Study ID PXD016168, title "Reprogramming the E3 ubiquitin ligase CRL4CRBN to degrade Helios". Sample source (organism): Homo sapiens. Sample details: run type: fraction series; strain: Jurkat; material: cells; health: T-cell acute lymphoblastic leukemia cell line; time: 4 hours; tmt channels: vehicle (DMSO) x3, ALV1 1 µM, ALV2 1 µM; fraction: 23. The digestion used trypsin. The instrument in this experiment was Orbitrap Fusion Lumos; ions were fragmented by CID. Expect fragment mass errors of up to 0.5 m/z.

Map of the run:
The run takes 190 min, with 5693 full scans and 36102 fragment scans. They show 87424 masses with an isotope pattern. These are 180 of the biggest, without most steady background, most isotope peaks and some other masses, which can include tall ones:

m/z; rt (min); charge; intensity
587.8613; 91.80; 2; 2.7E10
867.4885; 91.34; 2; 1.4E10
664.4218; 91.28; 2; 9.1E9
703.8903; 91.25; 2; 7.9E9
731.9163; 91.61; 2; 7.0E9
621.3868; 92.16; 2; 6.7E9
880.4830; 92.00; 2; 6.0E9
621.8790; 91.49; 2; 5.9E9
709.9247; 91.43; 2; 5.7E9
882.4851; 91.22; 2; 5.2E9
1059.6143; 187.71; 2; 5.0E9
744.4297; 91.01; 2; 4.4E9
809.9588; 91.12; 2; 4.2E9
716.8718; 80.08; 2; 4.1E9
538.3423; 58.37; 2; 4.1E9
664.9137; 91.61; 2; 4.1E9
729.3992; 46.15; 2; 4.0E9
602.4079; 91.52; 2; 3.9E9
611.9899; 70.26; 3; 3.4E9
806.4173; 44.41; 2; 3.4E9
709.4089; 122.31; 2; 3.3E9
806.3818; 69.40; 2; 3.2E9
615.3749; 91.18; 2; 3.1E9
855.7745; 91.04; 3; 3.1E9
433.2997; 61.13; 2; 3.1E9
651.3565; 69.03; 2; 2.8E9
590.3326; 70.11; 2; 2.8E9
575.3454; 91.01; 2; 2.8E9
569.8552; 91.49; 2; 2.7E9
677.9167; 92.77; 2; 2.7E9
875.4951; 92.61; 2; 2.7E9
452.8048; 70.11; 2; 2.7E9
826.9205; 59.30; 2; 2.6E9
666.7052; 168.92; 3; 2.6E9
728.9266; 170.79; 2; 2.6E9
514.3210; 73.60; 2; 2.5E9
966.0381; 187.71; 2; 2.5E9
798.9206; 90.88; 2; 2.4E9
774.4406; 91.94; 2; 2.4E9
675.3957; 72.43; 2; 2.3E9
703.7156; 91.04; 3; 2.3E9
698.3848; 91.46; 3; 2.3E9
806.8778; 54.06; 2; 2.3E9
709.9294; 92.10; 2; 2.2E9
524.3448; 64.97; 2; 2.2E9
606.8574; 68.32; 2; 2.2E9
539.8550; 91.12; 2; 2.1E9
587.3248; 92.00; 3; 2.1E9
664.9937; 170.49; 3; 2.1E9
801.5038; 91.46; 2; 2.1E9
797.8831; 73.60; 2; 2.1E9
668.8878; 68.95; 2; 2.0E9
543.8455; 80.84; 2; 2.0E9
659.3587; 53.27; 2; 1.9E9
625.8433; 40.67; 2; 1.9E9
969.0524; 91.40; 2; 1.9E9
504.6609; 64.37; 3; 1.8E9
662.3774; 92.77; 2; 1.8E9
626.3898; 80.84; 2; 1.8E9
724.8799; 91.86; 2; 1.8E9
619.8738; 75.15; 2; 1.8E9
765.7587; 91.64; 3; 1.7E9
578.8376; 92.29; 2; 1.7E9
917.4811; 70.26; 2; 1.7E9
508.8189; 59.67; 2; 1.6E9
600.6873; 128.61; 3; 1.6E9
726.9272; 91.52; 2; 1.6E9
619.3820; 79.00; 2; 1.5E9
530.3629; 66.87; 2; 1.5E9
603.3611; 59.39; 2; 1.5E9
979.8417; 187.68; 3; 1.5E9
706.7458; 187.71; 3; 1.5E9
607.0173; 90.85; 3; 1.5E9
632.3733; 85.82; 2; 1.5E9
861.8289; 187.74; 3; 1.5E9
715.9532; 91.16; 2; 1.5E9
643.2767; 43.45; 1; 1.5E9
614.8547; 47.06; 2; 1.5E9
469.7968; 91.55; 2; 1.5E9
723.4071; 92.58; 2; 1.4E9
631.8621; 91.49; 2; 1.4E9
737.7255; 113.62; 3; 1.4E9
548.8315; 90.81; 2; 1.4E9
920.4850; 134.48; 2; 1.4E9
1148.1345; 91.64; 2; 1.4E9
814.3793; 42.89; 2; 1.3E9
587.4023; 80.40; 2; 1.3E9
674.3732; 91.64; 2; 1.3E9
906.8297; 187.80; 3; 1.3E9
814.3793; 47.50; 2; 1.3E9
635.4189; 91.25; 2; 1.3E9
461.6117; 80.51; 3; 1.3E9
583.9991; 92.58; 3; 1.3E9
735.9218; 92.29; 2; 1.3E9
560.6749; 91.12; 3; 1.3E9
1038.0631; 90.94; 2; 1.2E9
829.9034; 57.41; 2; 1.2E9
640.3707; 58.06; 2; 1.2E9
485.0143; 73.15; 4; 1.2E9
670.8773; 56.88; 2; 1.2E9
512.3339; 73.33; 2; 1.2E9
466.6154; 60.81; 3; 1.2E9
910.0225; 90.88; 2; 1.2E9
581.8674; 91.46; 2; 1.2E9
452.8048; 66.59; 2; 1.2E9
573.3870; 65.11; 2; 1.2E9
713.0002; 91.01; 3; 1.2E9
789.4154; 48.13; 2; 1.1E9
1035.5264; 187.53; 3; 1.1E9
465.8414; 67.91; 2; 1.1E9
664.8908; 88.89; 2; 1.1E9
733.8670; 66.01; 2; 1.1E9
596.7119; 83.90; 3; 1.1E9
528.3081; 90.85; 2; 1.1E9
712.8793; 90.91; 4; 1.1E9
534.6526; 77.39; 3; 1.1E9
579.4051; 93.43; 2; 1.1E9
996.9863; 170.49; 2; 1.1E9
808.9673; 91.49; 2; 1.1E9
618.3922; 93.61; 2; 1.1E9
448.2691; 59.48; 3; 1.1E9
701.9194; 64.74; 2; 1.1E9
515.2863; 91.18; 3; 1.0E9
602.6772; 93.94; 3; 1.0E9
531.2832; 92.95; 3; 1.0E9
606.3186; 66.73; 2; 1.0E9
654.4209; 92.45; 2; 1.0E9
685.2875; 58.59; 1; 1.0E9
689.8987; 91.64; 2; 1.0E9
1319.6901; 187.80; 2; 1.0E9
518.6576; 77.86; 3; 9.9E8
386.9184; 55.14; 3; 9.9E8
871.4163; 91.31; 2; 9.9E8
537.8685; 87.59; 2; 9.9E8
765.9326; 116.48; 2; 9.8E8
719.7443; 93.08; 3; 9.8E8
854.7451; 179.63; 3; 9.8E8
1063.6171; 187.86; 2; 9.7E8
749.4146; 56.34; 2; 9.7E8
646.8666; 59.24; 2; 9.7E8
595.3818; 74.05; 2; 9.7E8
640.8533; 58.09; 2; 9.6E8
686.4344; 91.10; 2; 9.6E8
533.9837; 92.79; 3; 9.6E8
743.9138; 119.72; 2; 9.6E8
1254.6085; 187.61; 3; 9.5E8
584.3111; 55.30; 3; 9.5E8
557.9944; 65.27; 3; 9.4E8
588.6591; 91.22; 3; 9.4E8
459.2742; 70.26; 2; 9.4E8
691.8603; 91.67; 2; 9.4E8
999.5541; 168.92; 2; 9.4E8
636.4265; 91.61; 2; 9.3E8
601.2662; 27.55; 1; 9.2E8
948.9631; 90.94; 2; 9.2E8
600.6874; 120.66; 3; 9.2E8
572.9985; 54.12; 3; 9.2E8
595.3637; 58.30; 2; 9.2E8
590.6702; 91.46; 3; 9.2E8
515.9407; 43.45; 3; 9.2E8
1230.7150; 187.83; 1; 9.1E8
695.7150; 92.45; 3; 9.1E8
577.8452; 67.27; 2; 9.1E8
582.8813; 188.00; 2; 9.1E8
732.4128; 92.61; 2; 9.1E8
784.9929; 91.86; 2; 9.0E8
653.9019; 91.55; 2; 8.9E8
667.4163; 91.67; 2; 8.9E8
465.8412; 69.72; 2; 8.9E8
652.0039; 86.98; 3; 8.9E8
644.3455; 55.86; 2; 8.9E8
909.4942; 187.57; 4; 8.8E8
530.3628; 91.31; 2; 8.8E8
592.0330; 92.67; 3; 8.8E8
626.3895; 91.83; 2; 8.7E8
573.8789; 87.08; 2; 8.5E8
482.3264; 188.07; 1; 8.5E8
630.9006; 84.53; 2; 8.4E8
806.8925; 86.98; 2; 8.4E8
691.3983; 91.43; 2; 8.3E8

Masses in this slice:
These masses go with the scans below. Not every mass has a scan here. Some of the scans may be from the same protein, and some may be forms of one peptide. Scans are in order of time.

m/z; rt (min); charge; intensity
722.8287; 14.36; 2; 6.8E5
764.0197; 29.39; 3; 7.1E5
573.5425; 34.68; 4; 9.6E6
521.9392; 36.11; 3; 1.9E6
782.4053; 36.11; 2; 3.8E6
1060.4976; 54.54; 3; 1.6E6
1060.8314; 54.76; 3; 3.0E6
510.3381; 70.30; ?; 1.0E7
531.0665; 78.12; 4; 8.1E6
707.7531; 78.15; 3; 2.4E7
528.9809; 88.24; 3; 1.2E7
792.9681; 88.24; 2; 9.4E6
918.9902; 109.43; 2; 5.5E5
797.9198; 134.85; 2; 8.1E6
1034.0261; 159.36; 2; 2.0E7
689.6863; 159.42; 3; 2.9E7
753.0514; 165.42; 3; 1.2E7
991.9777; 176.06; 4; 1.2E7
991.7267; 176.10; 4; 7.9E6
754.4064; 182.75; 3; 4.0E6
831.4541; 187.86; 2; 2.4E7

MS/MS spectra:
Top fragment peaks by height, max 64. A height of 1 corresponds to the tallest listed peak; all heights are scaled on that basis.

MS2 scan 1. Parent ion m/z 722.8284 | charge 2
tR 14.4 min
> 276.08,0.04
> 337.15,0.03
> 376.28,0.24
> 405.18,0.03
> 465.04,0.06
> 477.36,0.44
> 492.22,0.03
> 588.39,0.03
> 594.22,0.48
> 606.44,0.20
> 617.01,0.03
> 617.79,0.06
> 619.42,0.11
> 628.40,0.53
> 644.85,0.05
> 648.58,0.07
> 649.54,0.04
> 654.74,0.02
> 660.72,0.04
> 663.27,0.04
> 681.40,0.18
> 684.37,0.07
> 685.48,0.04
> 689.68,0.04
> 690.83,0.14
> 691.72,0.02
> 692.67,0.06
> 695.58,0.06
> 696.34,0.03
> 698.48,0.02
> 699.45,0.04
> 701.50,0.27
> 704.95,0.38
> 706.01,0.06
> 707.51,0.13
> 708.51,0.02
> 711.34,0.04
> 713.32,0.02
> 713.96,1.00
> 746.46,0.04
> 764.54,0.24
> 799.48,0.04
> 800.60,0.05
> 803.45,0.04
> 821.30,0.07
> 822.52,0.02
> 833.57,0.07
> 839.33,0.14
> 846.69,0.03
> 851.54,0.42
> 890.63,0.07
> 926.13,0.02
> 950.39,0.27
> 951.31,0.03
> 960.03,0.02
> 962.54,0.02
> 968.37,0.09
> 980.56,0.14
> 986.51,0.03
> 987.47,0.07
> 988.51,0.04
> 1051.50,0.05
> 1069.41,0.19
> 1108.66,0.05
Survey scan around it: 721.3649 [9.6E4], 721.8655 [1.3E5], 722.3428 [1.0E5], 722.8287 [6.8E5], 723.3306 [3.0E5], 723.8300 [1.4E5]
Candidate: [Acetyl]-M[Oxidation]M[Oxidation]QESGTETK[TMT6plex] - very high
Peak annotations: b2 = 337.15 | y1 = 376.28 | y2 = 477.36 | y3-H2O = 588.39 | b4 = 594.22 | y3 = 606.44 | y9-H2O(2+) = 619.42 | y9(2+) = 628.40 | b5-H2O = 663.27 | b5 = 681.40 | y4 = 707.51 | y4 M+1 = 708.51 | p-H2O(2+) = 713.96 | y5-H2O = 746.46 | y5 = 764.54 | b7-H2O = 821.30 | y6-H2O = 833.57 | b7 = 839.33 | y6 = 851.54 | b8-H2O = 950.39 | y7-H2O = 962.54 | b8 = 968.37 | y7 = 980.56 | b9-H2O = 1051.50 | b9 = 1069.41 | y8 = 1108.66

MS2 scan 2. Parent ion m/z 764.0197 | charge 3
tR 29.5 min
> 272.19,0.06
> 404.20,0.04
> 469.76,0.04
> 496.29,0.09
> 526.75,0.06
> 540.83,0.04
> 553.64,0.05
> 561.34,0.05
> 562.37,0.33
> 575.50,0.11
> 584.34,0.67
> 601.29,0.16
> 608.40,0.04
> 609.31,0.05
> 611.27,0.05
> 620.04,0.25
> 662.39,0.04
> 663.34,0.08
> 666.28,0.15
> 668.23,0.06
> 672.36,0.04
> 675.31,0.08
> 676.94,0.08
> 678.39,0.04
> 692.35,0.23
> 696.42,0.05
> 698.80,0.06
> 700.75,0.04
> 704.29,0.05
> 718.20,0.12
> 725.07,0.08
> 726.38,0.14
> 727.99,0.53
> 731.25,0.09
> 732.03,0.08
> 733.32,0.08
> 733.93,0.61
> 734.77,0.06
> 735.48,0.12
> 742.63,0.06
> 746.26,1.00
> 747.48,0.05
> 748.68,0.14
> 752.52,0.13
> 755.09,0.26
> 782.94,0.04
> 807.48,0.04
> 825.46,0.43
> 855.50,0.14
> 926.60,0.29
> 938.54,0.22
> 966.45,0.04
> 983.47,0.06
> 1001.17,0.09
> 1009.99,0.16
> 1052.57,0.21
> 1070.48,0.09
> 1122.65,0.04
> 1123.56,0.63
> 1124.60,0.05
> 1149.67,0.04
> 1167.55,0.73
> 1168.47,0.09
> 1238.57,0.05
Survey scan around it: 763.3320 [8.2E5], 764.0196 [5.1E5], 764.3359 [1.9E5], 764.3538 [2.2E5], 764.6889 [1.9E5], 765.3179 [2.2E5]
Candidate: [TMT6plex]-EYSSELNAPSQES[Formyl]DSHPR - high
Peak annotations: y2 = 272.19 | y4 = 496.29 | b8(2+) = 562.37 | y10-H2O(2+) = 575.50 | y10(2+) = 584.34 | b3 = 609.31 | y11(2+) = 620.04 | y12(2+) = 676.94 | b4-H2O = 678.39 | b4 = 696.42 | y6 = 726.38 | y13(2+) = 733.32 | b12(2+) = 782.94 | b5-H2O = 807.48 | b5 = 825.46 | y7 = 855.50 | b6 = 938.54 | y8 = 983.47 | b16-H2O(2+) = 1001.17 | b16(2+) = 1009.99 | b7 = 1052.57 | y9 = 1070.48 | b8 = 1123.56 | b8 M+1 = 1124.60 | y10 = 1167.55 | y10 M+1 = 1168.47 | y11 = 1238.57

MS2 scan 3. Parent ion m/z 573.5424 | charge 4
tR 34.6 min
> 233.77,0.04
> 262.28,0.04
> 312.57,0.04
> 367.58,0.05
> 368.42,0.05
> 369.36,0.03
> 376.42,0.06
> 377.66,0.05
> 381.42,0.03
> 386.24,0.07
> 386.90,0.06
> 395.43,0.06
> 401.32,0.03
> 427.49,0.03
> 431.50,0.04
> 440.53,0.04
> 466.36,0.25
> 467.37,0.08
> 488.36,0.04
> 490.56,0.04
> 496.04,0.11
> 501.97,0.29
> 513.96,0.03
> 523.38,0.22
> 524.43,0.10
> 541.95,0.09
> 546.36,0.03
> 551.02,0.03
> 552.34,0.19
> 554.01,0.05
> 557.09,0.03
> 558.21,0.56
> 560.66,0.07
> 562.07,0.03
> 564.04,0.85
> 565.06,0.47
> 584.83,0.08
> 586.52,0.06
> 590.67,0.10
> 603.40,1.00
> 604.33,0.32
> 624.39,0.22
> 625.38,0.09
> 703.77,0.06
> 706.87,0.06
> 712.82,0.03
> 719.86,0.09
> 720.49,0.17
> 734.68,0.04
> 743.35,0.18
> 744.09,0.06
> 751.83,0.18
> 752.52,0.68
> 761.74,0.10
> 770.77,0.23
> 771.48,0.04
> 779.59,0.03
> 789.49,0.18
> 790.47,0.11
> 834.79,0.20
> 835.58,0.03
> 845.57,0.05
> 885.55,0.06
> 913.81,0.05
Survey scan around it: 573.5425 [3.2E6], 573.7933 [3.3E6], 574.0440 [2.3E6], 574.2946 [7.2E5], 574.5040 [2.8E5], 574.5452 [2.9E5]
Candidate: [TMT6plex]-GNSDWPERPGLTQTGPGHR - very high
Peak annotations: y5(2+) = 262.28 | b2 = 401.32 | y4 = 466.36 | y4 M+1 = 467.37 | b3 = 488.36 | y14(3+) = 501.97 | y5 = 523.38 | y5 M+1 = 524.43 | y15(3+) = 564.04 | b4 = 603.40 | b4 M+1 = 604.33 | y6 = 624.39 | y6 M+1 = 625.38 | b11(2+) = 719.86 | y14(2+) = 751.83 | y7 = 752.52 | b12(2+) = 770.77 | b5-H2O = 771.48 | b5 = 789.49 | b5 M+1 = 790.47 | b13(2+) = 834.79

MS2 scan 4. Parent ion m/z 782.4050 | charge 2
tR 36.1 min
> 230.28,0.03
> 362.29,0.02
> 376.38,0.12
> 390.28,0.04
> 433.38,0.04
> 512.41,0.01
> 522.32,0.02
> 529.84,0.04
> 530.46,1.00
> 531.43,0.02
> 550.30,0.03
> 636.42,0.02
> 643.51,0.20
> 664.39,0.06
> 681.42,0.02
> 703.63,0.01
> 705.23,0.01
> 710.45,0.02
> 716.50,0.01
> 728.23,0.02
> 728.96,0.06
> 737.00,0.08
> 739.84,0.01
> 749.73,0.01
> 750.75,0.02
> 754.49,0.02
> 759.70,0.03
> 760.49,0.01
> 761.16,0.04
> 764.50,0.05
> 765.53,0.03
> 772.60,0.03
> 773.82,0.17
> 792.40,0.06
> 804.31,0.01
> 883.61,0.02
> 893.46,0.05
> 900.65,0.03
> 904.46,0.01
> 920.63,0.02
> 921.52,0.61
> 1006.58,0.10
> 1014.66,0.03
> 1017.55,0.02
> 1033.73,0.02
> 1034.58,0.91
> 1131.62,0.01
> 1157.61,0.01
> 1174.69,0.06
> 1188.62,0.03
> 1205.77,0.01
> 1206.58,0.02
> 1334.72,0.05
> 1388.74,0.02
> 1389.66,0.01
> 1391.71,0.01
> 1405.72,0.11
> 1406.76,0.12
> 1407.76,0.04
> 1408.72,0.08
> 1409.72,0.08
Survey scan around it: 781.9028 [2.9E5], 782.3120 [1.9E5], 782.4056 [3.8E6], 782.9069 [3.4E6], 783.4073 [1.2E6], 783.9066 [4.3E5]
Candidate: [TMT6plex]-C[Carbamidomethyl]C[Carbamidomethyl]NQEIPGK[TMT6plex] - very high
Peak annotations: a1 = 362.29 | y1 = 376.38 | b1 = 390.28 | y2 = 433.38 | a2 = 522.32 | y3 = 530.46 | y3 M+1 = 531.43 | b2 = 550.30 | y4 = 643.51 | b3 = 664.39 | y5-H2O = 754.49 | a4 = 764.50 | y5 = 772.60 | p-H2O(2+) = 773.82 | b4 = 792.40 | a5 = 893.46 | y6 = 900.65 | b5 = 921.52 | a6 = 1006.58 | y7 = 1014.66 | b6-NH3 = 1017.55 | b6 = 1034.58 | b7 = 1131.62 | y8 = 1174.69 | b8 = 1188.62

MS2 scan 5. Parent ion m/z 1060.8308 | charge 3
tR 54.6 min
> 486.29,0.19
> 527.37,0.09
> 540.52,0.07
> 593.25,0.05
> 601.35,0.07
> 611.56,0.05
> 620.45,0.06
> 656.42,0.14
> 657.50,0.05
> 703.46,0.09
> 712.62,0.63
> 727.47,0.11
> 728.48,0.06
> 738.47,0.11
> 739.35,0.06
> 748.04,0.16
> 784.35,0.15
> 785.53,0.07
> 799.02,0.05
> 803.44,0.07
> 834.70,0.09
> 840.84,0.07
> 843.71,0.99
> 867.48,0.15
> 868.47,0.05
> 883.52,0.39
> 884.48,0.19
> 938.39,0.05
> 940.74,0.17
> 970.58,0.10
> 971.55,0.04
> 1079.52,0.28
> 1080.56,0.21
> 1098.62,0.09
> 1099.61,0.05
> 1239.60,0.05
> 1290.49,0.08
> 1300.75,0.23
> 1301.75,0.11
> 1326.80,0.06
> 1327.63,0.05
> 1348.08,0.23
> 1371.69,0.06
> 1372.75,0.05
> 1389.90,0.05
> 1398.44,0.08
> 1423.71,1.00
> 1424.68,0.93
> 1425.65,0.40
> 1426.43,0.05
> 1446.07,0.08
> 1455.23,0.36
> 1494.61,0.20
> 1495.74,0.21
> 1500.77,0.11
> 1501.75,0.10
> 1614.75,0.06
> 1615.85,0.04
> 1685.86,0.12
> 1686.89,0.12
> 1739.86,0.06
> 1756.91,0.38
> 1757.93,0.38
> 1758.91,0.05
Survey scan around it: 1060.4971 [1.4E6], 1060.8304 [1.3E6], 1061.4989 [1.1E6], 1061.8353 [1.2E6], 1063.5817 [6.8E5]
Candidate: [TMT6plex]-TPVEAGVSQSDAEN[Deamidated]AAPSC[Carbamidomethyl]PDEHDTLPR - low; alternatively [TMT6plex]-TPVEAGVSQSDAENAAPSC[Carbamidomethyl]PDEHDTLPR at M+1 - very low
Either deamidation, or the instrument picked a heavier isotope.
Peak annotations (top candidate): y4 = 486.29 | b3 = 527.37 | y9(2+) = 540.52 | y5 = 601.35 | y10(2+) = 620.45 | b4 = 656.42 | b4 M+1 = 657.50 | y12(2+) = 712.62 | b5 = 727.47 | b5 M+1 = 728.48 | y6 = 738.47 | y6 M+1 = 739.35 | y13(2+) = 748.04 | b6 = 784.35 | b6 M+1 = 785.53 | y15(2+) = 840.84 | b15(2+) = 843.71 | y7 = 867.48 | y7 M+1 = 868.47 | b7 = 883.52 | b7 M+1 = 884.48 | y17(2+) = 940.74 | b8 = 970.58 | y9 = 1079.52 | y9 M+1 = 1080.56 | b9 = 1098.62 | b9 M+1 = 1099.61 | y10 = 1239.60 | b23(2+) = 1290.49 | b11 = 1300.75 | b11 M+1 = 1301.75 | b24(2+) = 1348.08 | b12 = 1371.69 | b12 M+1 = 1372.75 | y12 = 1423.71 | y12 M+1 = 1424.68 | b26(2+) = 1455.23 | y13 = 1494.61 | b13 = 1500.77 | b13 M+1 = 1501.75 | b14 = 1615.85 | b16-H2O = 1739.86

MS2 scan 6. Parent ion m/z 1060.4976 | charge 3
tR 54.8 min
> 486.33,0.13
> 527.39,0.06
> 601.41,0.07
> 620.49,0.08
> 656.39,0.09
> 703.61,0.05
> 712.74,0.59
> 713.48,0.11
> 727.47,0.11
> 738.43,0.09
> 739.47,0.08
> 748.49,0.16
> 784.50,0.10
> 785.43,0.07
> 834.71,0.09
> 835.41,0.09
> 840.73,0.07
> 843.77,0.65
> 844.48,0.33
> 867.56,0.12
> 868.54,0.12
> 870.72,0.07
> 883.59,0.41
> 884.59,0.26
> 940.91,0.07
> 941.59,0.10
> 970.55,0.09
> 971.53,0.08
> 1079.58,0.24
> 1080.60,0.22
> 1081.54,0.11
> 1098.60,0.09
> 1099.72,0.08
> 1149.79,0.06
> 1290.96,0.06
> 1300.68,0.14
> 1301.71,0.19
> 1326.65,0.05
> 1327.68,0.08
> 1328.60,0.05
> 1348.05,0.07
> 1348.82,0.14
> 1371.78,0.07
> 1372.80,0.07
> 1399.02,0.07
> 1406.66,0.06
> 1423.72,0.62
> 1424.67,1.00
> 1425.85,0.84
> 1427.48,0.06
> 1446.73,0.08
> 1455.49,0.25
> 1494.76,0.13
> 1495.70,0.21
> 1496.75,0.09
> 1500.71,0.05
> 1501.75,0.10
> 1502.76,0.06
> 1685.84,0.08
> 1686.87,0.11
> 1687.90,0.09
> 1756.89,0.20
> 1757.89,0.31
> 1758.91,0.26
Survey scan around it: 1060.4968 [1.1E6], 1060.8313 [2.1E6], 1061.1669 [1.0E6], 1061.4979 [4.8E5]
Candidate: [TMT6plex]-TPVEAGVSQSDAENAAPSC[Carbamidomethyl]PDEHDTLPR - very high
Peak annotations: y4 = 486.33 | b3 = 527.39 | y5 = 601.41 | y10(2+) = 620.49 | b4 = 656.39 | y12(2+) = 712.74 | b5 = 727.47 | y6 = 738.43 | b6 = 784.50 | b15-H2O(2+) = 834.71 | y15(2+) = 840.73 | b15(2+) = 843.77 | y7 = 867.56 | b7 = 883.59 | b7 M+1 = 884.59 | b8 = 970.55 | y9 = 1079.58 | b9 = 1098.60 | b11 = 1300.68 | y11 = 1326.65 | b12 = 1371.78 | b12 M+1 = 1372.80 | y12-NH3 = 1406.66 | y12 = 1423.72 | y27(2+) = 1424.67 | y13 = 1494.76 | b13 = 1500.71 | b15 = 1685.84 | b16 = 1756.89

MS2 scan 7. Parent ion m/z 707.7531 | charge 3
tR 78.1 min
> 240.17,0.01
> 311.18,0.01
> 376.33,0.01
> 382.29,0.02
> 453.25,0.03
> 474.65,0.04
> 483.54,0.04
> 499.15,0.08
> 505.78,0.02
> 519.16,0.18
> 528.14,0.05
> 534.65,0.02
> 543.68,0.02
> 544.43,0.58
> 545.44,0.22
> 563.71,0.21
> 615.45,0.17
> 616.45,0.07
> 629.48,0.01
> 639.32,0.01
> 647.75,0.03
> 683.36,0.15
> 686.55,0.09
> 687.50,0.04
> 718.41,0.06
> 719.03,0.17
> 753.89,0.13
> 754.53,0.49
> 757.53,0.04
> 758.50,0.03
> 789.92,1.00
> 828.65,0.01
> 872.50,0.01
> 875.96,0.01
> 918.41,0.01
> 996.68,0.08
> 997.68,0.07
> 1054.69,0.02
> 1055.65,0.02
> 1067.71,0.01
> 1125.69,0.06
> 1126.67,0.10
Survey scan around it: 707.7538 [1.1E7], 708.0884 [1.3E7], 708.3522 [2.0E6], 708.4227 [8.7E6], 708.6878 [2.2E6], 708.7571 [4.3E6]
Candidate: [TMT6plex]-AAPVAAATTAAPAAAAAPAK[TMT6plex] - very high
Peak annotations: y1 = 376.33 | y9(2+) = 499.15 | b10-H2O(2+) = 519.16 | b10(2+) = 528.14 | y3 = 544.43 | y3 M+1 = 545.44 | b11(2+) = 563.71 | y4 = 615.45 | y4 M+1 = 616.45 | b14(2+) = 683.36 | y5 = 686.55 | y5 M+1 = 687.50 | b15(2+) = 718.41 | b16(2+) = 753.89 | y6 = 757.53 | b17(2+) = 789.92 | y9 = 996.68 | b10 = 1054.69 | y10 = 1067.71 | b11 = 1125.69

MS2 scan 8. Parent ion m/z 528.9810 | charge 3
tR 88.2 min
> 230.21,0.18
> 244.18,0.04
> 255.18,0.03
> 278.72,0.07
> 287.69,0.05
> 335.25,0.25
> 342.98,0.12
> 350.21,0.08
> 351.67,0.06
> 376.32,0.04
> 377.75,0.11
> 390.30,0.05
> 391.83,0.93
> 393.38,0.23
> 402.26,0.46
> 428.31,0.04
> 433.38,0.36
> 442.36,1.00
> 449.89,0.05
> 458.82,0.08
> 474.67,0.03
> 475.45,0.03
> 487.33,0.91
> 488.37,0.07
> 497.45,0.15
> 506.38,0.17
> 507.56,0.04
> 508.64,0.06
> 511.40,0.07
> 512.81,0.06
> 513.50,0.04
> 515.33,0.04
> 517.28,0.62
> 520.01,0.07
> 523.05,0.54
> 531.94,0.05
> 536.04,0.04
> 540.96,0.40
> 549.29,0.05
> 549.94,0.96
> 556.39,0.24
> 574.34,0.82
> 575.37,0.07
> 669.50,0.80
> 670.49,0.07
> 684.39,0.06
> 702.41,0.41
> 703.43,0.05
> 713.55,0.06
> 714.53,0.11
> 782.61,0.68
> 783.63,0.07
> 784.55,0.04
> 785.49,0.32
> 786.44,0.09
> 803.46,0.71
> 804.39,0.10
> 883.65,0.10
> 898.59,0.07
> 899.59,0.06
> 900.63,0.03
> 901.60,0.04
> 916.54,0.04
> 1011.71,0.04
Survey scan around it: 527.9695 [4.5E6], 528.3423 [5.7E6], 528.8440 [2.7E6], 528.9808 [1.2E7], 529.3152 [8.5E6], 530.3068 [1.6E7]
Candidate: [TMT6plex]-VVQLITQSPSQR - very high
Peak annotations: y4(2+) = 244.18 | y5(2+) = 287.69 | b4(2+) = 335.25 | y6(2+) = 351.67 | y3 = 390.30 | y7-H2O(2+) = 393.38 | y7(2+) = 402.26 | b2 = 428.31 | b6-H2O(2+) = 433.38 | b6(2+) = 442.36 | y8(2+) = 458.82 | y4 = 487.33 | y4 M+1 = 488.37 | b7-H2O(2+) = 497.45 | b7(2+) or y9-H2O(2+) = 506.38 | y9(2+) = 515.33 | p-H2O(3+) = 523.05 | b8-H2O(2+) = 540.96 | b8(2+) = 549.94 | b3 = 556.39 | y5 = 574.34 | y5 M+1 = 575.37 | b4 = 669.50 | b4 M+1 = 670.49 | y6-H2O = 684.39 | y6 = 702.41 | y6 M+1 = 703.43 | b5 = 782.61 | b5 M+1 = 783.63 | y7 = 803.46 | y7 M+1 = 804.39 | b6 = 883.65 | y8 = 916.54 | b7 = 1011.71

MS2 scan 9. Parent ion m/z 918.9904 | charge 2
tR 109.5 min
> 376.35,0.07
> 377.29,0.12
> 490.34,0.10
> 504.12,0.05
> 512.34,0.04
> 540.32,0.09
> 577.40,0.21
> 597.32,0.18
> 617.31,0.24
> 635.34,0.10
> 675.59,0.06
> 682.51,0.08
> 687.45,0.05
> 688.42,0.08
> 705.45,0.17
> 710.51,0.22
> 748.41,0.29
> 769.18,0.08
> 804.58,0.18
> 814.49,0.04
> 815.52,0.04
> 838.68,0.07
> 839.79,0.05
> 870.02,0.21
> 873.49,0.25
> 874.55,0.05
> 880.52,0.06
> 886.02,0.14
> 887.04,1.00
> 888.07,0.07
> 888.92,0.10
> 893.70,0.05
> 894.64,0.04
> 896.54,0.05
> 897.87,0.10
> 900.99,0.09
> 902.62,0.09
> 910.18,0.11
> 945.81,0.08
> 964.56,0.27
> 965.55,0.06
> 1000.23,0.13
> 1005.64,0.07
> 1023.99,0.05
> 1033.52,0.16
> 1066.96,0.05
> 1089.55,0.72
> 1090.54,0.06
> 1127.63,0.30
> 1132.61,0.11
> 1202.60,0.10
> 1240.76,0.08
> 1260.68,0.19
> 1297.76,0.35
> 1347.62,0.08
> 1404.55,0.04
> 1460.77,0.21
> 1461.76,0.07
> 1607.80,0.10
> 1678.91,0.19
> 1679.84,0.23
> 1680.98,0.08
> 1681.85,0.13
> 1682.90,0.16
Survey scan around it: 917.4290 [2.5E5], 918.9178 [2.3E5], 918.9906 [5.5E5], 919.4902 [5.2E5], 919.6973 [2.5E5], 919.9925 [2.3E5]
Candidate: [TMT6plex]-FYGLYC[Carbamidomethyl]VQSGGK[TMT6plex] - very high
Peak annotations: y1 = 376.35 | b1 = 377.29 | y3 = 490.34 | a2 = 512.34 | b2 = 540.32 | y4 = 577.40 | b3 = 597.32 | a4 = 682.51 | y5-H2O = 687.45 | y5-NH3 = 688.42 | y5 = 705.45 | b4 = 710.51 | y6 = 804.58 | b5 = 873.49 | b5 M+1 = 874.55 | p-H2O(2+) = 910.18 | y7 = 964.56 | y7 M+1 = 965.55 | a6 = 1005.64 | b6 = 1033.52 | y8 = 1127.63 | b7 = 1132.61 | y9 = 1240.76 | b8 = 1260.68 | y10 = 1297.76 | b9 = 1347.62 | y11 = 1460.77 | b11 = 1461.76

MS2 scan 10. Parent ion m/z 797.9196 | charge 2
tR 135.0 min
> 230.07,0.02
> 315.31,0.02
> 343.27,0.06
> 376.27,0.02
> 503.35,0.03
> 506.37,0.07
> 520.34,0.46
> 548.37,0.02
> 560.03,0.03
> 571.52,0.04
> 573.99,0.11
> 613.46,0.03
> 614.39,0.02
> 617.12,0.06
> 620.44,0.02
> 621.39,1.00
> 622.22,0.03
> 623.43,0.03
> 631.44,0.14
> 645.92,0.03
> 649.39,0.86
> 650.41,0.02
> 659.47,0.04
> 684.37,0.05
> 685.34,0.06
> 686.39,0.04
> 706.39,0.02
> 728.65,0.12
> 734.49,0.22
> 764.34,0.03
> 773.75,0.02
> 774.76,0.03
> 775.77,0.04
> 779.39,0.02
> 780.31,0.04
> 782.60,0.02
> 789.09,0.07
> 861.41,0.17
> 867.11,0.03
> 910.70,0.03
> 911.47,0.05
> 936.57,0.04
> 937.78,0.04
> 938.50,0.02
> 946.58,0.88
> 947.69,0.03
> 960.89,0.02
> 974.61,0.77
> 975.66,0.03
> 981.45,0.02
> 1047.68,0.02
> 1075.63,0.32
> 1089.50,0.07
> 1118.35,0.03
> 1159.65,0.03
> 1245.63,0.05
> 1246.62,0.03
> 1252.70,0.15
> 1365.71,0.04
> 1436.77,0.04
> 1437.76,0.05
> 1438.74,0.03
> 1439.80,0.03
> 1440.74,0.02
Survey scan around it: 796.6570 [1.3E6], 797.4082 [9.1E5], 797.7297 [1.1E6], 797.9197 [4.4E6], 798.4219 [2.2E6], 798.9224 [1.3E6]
Candidate: [TMT6plex]-LYDLPDEPFTR - very high
Peak annotations: a1 = 315.31 | b1 = 343.27 | y4-NH3 = 503.35 | b2 = 506.37 | y4 = 520.34 | b3 = 621.39 | b3 M+1 = 622.22 | y5-H2O = 631.44 | y5 = 649.39 | y5 M+1 = 650.41 | a4 = 706.39 | b4 = 734.49 | y6 = 764.34 | p-H2O(2+) = 789.09 | y7 = 861.41 | b6 = 946.58 | b6 M+1 = 947.69 | y8 = 974.61 | y8 M+1 = 975.66 | b7 = 1075.63 | y9 = 1089.50 | y10 = 1252.70

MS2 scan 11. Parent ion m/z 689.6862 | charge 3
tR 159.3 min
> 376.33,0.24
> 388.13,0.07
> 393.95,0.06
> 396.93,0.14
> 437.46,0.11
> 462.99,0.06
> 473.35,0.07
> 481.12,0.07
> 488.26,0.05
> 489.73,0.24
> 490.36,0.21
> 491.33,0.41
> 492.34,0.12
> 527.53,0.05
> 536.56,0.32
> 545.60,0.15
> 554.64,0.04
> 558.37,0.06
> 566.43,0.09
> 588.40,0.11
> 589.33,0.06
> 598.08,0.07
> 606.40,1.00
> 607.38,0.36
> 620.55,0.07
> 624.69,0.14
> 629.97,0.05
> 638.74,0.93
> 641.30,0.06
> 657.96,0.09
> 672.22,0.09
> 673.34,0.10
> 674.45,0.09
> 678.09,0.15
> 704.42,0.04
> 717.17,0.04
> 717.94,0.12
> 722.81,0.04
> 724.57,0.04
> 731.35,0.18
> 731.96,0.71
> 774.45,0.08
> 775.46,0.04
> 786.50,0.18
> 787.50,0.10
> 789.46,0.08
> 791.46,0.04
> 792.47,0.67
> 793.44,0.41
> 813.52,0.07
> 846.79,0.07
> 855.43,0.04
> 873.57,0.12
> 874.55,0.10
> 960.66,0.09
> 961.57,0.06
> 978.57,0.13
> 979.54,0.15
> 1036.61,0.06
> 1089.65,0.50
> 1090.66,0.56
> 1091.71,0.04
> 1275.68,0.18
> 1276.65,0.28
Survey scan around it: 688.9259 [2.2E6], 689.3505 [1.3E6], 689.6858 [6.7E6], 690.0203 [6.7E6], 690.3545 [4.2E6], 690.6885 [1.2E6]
Candidate: [TMT6plex]-QSLDLSSEWWDDK[TMT6plex] - very high
Peak annotations: y1 = 376.33 | y4(2+) = 396.93 | b6(2+) = 437.46 | y2-H2O = 473.35 | y5(2+) = 489.73 | y2 = 491.33 | y2 M+1 = 492.34 | b8-H2O(2+) = 536.56 | b8(2+) or y6-H2O(2+) = 545.60 | b3 = 558.37 | y3-H2O = 588.40 | y7(2+) = 598.08 | y3 = 606.40 | y3 M+1 = 607.38 | b9(2+) = 638.74 | y8(2+) = 641.30 | b4 = 673.34 | b10(2+) = 731.35 | y4-H2O = 774.45 | b5 = 786.50 | b5 M+1 = 787.50 | y4 = 792.47 | y4 M+1 = 793.44 | y12(2+) = 855.43 | b6 = 873.57 | b7 = 960.66 | y5 = 978.57 | b8 = 1089.65 | b9 = 1275.68

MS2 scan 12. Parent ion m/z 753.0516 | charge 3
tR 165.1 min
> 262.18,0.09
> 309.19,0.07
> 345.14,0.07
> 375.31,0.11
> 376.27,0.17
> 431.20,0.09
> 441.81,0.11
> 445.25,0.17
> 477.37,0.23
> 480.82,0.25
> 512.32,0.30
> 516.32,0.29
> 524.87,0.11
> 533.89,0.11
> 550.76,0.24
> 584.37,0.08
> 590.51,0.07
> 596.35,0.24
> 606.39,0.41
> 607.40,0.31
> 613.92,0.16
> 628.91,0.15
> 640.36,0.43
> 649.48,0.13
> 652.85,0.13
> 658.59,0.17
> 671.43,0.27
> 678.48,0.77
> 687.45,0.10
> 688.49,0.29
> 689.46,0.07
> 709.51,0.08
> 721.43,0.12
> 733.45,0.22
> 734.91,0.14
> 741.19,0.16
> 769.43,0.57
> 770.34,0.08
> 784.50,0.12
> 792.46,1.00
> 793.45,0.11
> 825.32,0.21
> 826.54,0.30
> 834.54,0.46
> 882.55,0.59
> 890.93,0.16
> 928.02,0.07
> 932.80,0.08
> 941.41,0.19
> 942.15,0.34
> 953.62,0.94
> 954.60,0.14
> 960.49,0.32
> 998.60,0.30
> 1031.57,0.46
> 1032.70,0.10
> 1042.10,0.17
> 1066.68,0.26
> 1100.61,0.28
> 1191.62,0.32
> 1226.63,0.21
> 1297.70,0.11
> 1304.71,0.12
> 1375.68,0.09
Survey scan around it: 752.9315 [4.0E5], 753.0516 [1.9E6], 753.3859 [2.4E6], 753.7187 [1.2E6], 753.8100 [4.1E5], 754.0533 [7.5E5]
Candidate: [TMT6plex]-NFDWPAAC[Carbamidomethyl]IALEQHLSR - very high
Peak annotations: y2 = 262.18 | y3 = 375.31 | y7(2+) = 441.81 | y8(2+) = 477.37 | b6(2+) = 480.82 | y4 = 512.32 | y9-H2O(2+) = 524.87 | y9(2+) = 533.89 | b8(2+) = 596.35 | b3 = 606.39 | y10(2+) = 613.92 | y5 = 640.36 | y11(2+) = 649.48 | b9(2+) = 652.85 | b10(2+) = 688.49 | y13(2+) = 733.45 | y6 = 769.43 | y6 M+1 = 770.34 | b4 = 792.46 | b4 M+1 = 793.45 | y14(2+) = 826.54 | y7 = 882.55 | b14(2+) = 942.15 | y8 = 953.62 | y8 M+1 = 954.60 | b6 = 960.49 | b15(2+) = 998.60 | b7 = 1031.57 | b7 M+1 = 1032.70 | b16(2+) = 1042.10 | y9 = 1066.68 | b8 = 1191.62 | y10 = 1226.63 | y11 = 1297.70 | b9 = 1304.71 | b10 = 1375.68

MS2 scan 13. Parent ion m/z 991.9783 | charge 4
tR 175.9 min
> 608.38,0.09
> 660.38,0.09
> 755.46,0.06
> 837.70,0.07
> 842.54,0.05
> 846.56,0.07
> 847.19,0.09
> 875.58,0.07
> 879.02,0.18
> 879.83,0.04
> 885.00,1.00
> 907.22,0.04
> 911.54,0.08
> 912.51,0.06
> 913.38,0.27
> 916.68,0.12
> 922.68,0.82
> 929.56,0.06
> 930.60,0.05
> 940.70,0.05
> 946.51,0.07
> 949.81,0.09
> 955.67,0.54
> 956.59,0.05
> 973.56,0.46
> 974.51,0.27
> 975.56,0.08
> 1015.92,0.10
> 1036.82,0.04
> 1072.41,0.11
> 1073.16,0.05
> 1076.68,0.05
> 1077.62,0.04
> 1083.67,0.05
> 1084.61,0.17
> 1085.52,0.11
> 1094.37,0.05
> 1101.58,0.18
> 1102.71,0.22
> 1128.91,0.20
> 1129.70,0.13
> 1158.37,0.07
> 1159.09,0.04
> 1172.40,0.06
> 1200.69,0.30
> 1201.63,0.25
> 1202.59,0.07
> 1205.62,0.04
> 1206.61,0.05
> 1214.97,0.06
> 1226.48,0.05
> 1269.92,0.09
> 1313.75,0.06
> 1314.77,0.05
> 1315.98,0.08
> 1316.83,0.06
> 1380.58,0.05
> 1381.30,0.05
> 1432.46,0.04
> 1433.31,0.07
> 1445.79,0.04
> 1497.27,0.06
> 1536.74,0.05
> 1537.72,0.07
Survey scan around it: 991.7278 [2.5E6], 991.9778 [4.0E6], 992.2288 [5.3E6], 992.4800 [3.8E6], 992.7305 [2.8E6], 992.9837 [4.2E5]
Candidate: [TMT6plex]-SSGFFSSFEESDIENHLISGHNIVQPTDIEENR at M+1 - low; alternatively [TMT6plex]-SSGFFSSFEESDIEN[Deamidated]HLISGHNIVQPTDIEENR - low
Either deamidation, or the instrument picked a heavier isotope.
Peak annotations (top candidate): b4 = 608.38 | y5 = 660.38 | b5 = 755.46 | b6 = 842.54 | y16(2+) or b7-H2O = 911.54 | b7 = 929.56 | b7 M+1 = 930.60 | y8 = 973.56 | y8 M+1 = 974.51 | b16(2+) = 1015.92 | y18(2+) = 1036.82 | b17(2+) = 1072.41 | b8 = 1076.68 | b8 M+1 = 1077.62 | y19-H2O(2+) or y9-NH3 = 1084.61 | y9 = 1101.58 | b18(2+) = 1128.91 | y20(2+) = 1158.37 | y10 = 1200.69 | y10 M+1 = 1201.63 | b9 = 1205.62 | y11 = 1313.75 | y11 M+1 = 1314.77 | y23(2+) = 1315.98 | b24(2+) = 1432.46 | b12 = 1536.74

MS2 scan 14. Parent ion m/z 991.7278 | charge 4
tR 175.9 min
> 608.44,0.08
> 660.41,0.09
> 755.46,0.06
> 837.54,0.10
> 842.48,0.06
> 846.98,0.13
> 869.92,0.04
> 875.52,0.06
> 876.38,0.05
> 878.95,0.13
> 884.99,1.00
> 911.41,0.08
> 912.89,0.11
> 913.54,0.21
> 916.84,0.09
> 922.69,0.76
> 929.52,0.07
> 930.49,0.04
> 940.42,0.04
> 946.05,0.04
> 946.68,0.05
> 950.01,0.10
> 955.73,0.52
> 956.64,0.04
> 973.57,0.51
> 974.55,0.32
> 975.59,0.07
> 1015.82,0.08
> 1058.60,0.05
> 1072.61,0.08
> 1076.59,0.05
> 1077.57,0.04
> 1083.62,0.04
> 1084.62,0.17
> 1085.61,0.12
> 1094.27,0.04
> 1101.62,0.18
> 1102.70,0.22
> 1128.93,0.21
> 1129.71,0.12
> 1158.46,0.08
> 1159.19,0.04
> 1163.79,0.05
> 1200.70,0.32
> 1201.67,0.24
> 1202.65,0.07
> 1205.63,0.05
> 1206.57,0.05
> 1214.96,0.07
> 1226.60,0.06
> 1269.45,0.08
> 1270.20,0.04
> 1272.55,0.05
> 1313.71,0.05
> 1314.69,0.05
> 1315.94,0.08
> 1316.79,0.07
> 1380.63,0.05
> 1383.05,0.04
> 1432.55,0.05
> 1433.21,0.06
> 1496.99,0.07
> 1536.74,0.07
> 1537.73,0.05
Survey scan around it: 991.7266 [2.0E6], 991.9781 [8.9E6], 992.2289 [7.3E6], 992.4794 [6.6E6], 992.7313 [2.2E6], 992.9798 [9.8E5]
Candidate: [TMT6plex]-SSGFFSSFEESDIENHLISGHNIVQPTDIEENR - very high
Peak annotations: b4 = 608.44 | y5 = 660.41 | b5 = 755.46 | b6 = 842.48 | y16(2+) or b7-H2O = 911.41 | b7 = 929.52 | b7 M+1 = 930.49 | y8 = 973.57 | y8 M+1 = 974.55 | b8-H2O = 1058.60 | b8 = 1076.59 | y9-H2O = 1083.62 | y9-NH3 or y19-H2O(2+) = 1084.62 | y9 = 1101.62 | b18(2+) = 1128.93 | y10 = 1200.70 | y10 M+1 = 1201.67 | b9 = 1205.63 | b9 M+1 = 1206.57 | y11 = 1313.71 | y11 M+1 = 1314.69 | y23(2+) = 1315.94 | b12 = 1536.74 | b12 M+1 = 1537.73

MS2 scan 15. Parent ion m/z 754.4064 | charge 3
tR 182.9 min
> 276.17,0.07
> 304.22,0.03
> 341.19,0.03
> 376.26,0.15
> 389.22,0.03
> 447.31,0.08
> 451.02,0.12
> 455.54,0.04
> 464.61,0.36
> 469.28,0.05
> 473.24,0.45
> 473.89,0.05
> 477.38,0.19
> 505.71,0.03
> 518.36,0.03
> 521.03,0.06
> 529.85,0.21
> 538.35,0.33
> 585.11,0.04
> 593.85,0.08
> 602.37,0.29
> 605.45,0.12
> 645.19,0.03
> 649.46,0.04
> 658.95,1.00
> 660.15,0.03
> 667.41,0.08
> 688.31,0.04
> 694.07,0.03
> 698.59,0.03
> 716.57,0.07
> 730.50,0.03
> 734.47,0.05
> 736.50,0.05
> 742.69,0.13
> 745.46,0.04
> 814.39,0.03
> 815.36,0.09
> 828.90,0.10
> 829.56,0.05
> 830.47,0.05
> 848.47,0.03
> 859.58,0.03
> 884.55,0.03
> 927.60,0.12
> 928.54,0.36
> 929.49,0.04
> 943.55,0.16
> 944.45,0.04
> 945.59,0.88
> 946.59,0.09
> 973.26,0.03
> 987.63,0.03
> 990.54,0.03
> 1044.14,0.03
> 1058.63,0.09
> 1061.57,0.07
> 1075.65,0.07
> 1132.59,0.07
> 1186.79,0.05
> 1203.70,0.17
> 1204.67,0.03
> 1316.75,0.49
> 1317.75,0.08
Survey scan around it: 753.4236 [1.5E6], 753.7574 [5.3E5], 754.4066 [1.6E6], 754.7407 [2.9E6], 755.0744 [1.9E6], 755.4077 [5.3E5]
Candidate: [TMT6plex]-FYM[Oxidation]QIFQLPNEQTK[TMT6plex] - very high
Peak annotations: y1 = 376.26 | y6(2+) = 473.24 | y2 = 477.38 | y7(2+) = 529.85 | b6(2+) = 538.35 | y8(2+) = 593.85 | b7(2+) = 602.37 | y3 = 605.45 | b8(2+) = 658.95 | y9(2+) = 667.41 | y4-H2O = 716.57 | y4 = 734.47 | b4 = 815.36 | b11(2+) = 828.90 | y5 = 848.47 | y6-H2O = 927.60 | b5 = 928.54 | b5 M+1 = 929.49 | y6 = 945.59 | y6 M+1 = 946.59 | y7 = 1058.63 | b6 = 1075.65 | y8 = 1186.79 | b7 = 1203.70 | b7 M+1 = 1204.67 | b8 = 1316.75 | b8 M+1 = 1317.75

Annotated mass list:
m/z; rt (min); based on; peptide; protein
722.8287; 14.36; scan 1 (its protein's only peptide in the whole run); [Acetyl]-M[Oxidation]M[Oxidation]QESGTETK[TMT6plex]; FOXP1 (rests on one peptide)
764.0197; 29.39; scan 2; [TMT6plex]-EYSSELNAPSQES[Formyl]DSHPR; RBM25
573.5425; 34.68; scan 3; [TMT6plex]-GNSDWPERPGLTQTGPGHR; ANKRD27
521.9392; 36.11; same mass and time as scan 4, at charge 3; [TMT6plex]-C[Carbamidomethyl]C[Carbamidomethyl]NQEIPGK[TMT6plex]; PIKFYVE
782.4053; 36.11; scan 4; [TMT6plex]-C[Carbamidomethyl]C[Carbamidomethyl]NQEIPGK[TMT6plex]; PIKFYVE
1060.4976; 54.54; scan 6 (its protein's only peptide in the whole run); [TMT6plex]-TPVEAGVSQSDAENAAPSC[Carbamidomethyl]PDEHDTLPR; ZNF335 (rests on one peptide)
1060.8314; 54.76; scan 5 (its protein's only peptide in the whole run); [TMT6plex]-TPVEAGVSQSDAEN[Deamidated]AAPSC[Carbamidomethyl]PDEHDTLPR (uncertain); ZNF335 (rests on one peptide)
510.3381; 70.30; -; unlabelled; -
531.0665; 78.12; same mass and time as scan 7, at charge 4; [TMT6plex]-AAPVAAATTAAPAAAAAPAK[TMT6plex]; RPLP0
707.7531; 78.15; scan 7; [TMT6plex]-AAPVAAATTAAPAAAAAPAK[TMT6plex]; RPLP0
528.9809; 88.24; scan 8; [TMT6plex]-VVQLITQSPSQR; ANKRD27
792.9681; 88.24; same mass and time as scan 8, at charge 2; [TMT6plex]-VVQLITQSPSQR; ANKRD27
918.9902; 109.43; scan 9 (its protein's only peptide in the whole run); [TMT6plex]-FYGLYC[Carbamidomethyl]VQSGGK[TMT6plex]; PIP5K1C (rests on one peptide)
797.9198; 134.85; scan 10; [TMT6plex]-LYDLPDEPFTR; ANKRD27
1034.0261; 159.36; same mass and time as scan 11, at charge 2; [TMT6plex]-QSLDLSSEWWDDK[TMT6plex]; BRMS1
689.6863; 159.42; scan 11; [TMT6plex]-QSLDLSSEWWDDK[TMT6plex]; BRMS1
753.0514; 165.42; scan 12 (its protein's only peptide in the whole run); [TMT6plex]-NFDWPAAC[Carbamidomethyl]IALEQHLSR; FBXW9 (rests on one peptide)
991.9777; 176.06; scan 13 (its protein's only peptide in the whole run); [TMT6plex]-SSGFFSSFEESDIENHLISGHNIVQPTDIEENR at M+1 (uncertain); TBC1D1 (rests on one peptide)
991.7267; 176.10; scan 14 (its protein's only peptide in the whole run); [TMT6plex]-SSGFFSSFEESDIENHLISGHNIVQPTDIEENR; TBC1D1 (rests on one peptide)
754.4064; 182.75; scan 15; [TMT6plex]-FYM[Oxidation]QIFQLPNEQTK[TMT6plex]; PIKFYVE
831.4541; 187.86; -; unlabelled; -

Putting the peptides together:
- Scans 3, 8 and 10: 3 peptides of Ankyrin repeat domain-containing protein 27 (ANKRD27, Q96NW4). These scans cover residues 290-301, 927-937 and 998-1016 of its 1050 residues.
- Scans 4 and 15: 2 peptides of 1-phosphatidylinositol 3-phosphate 5-kinase (PIKFYVE, Q9Y2I7). These scans cover residues 191-199 and 810-823 of its 2098 residues.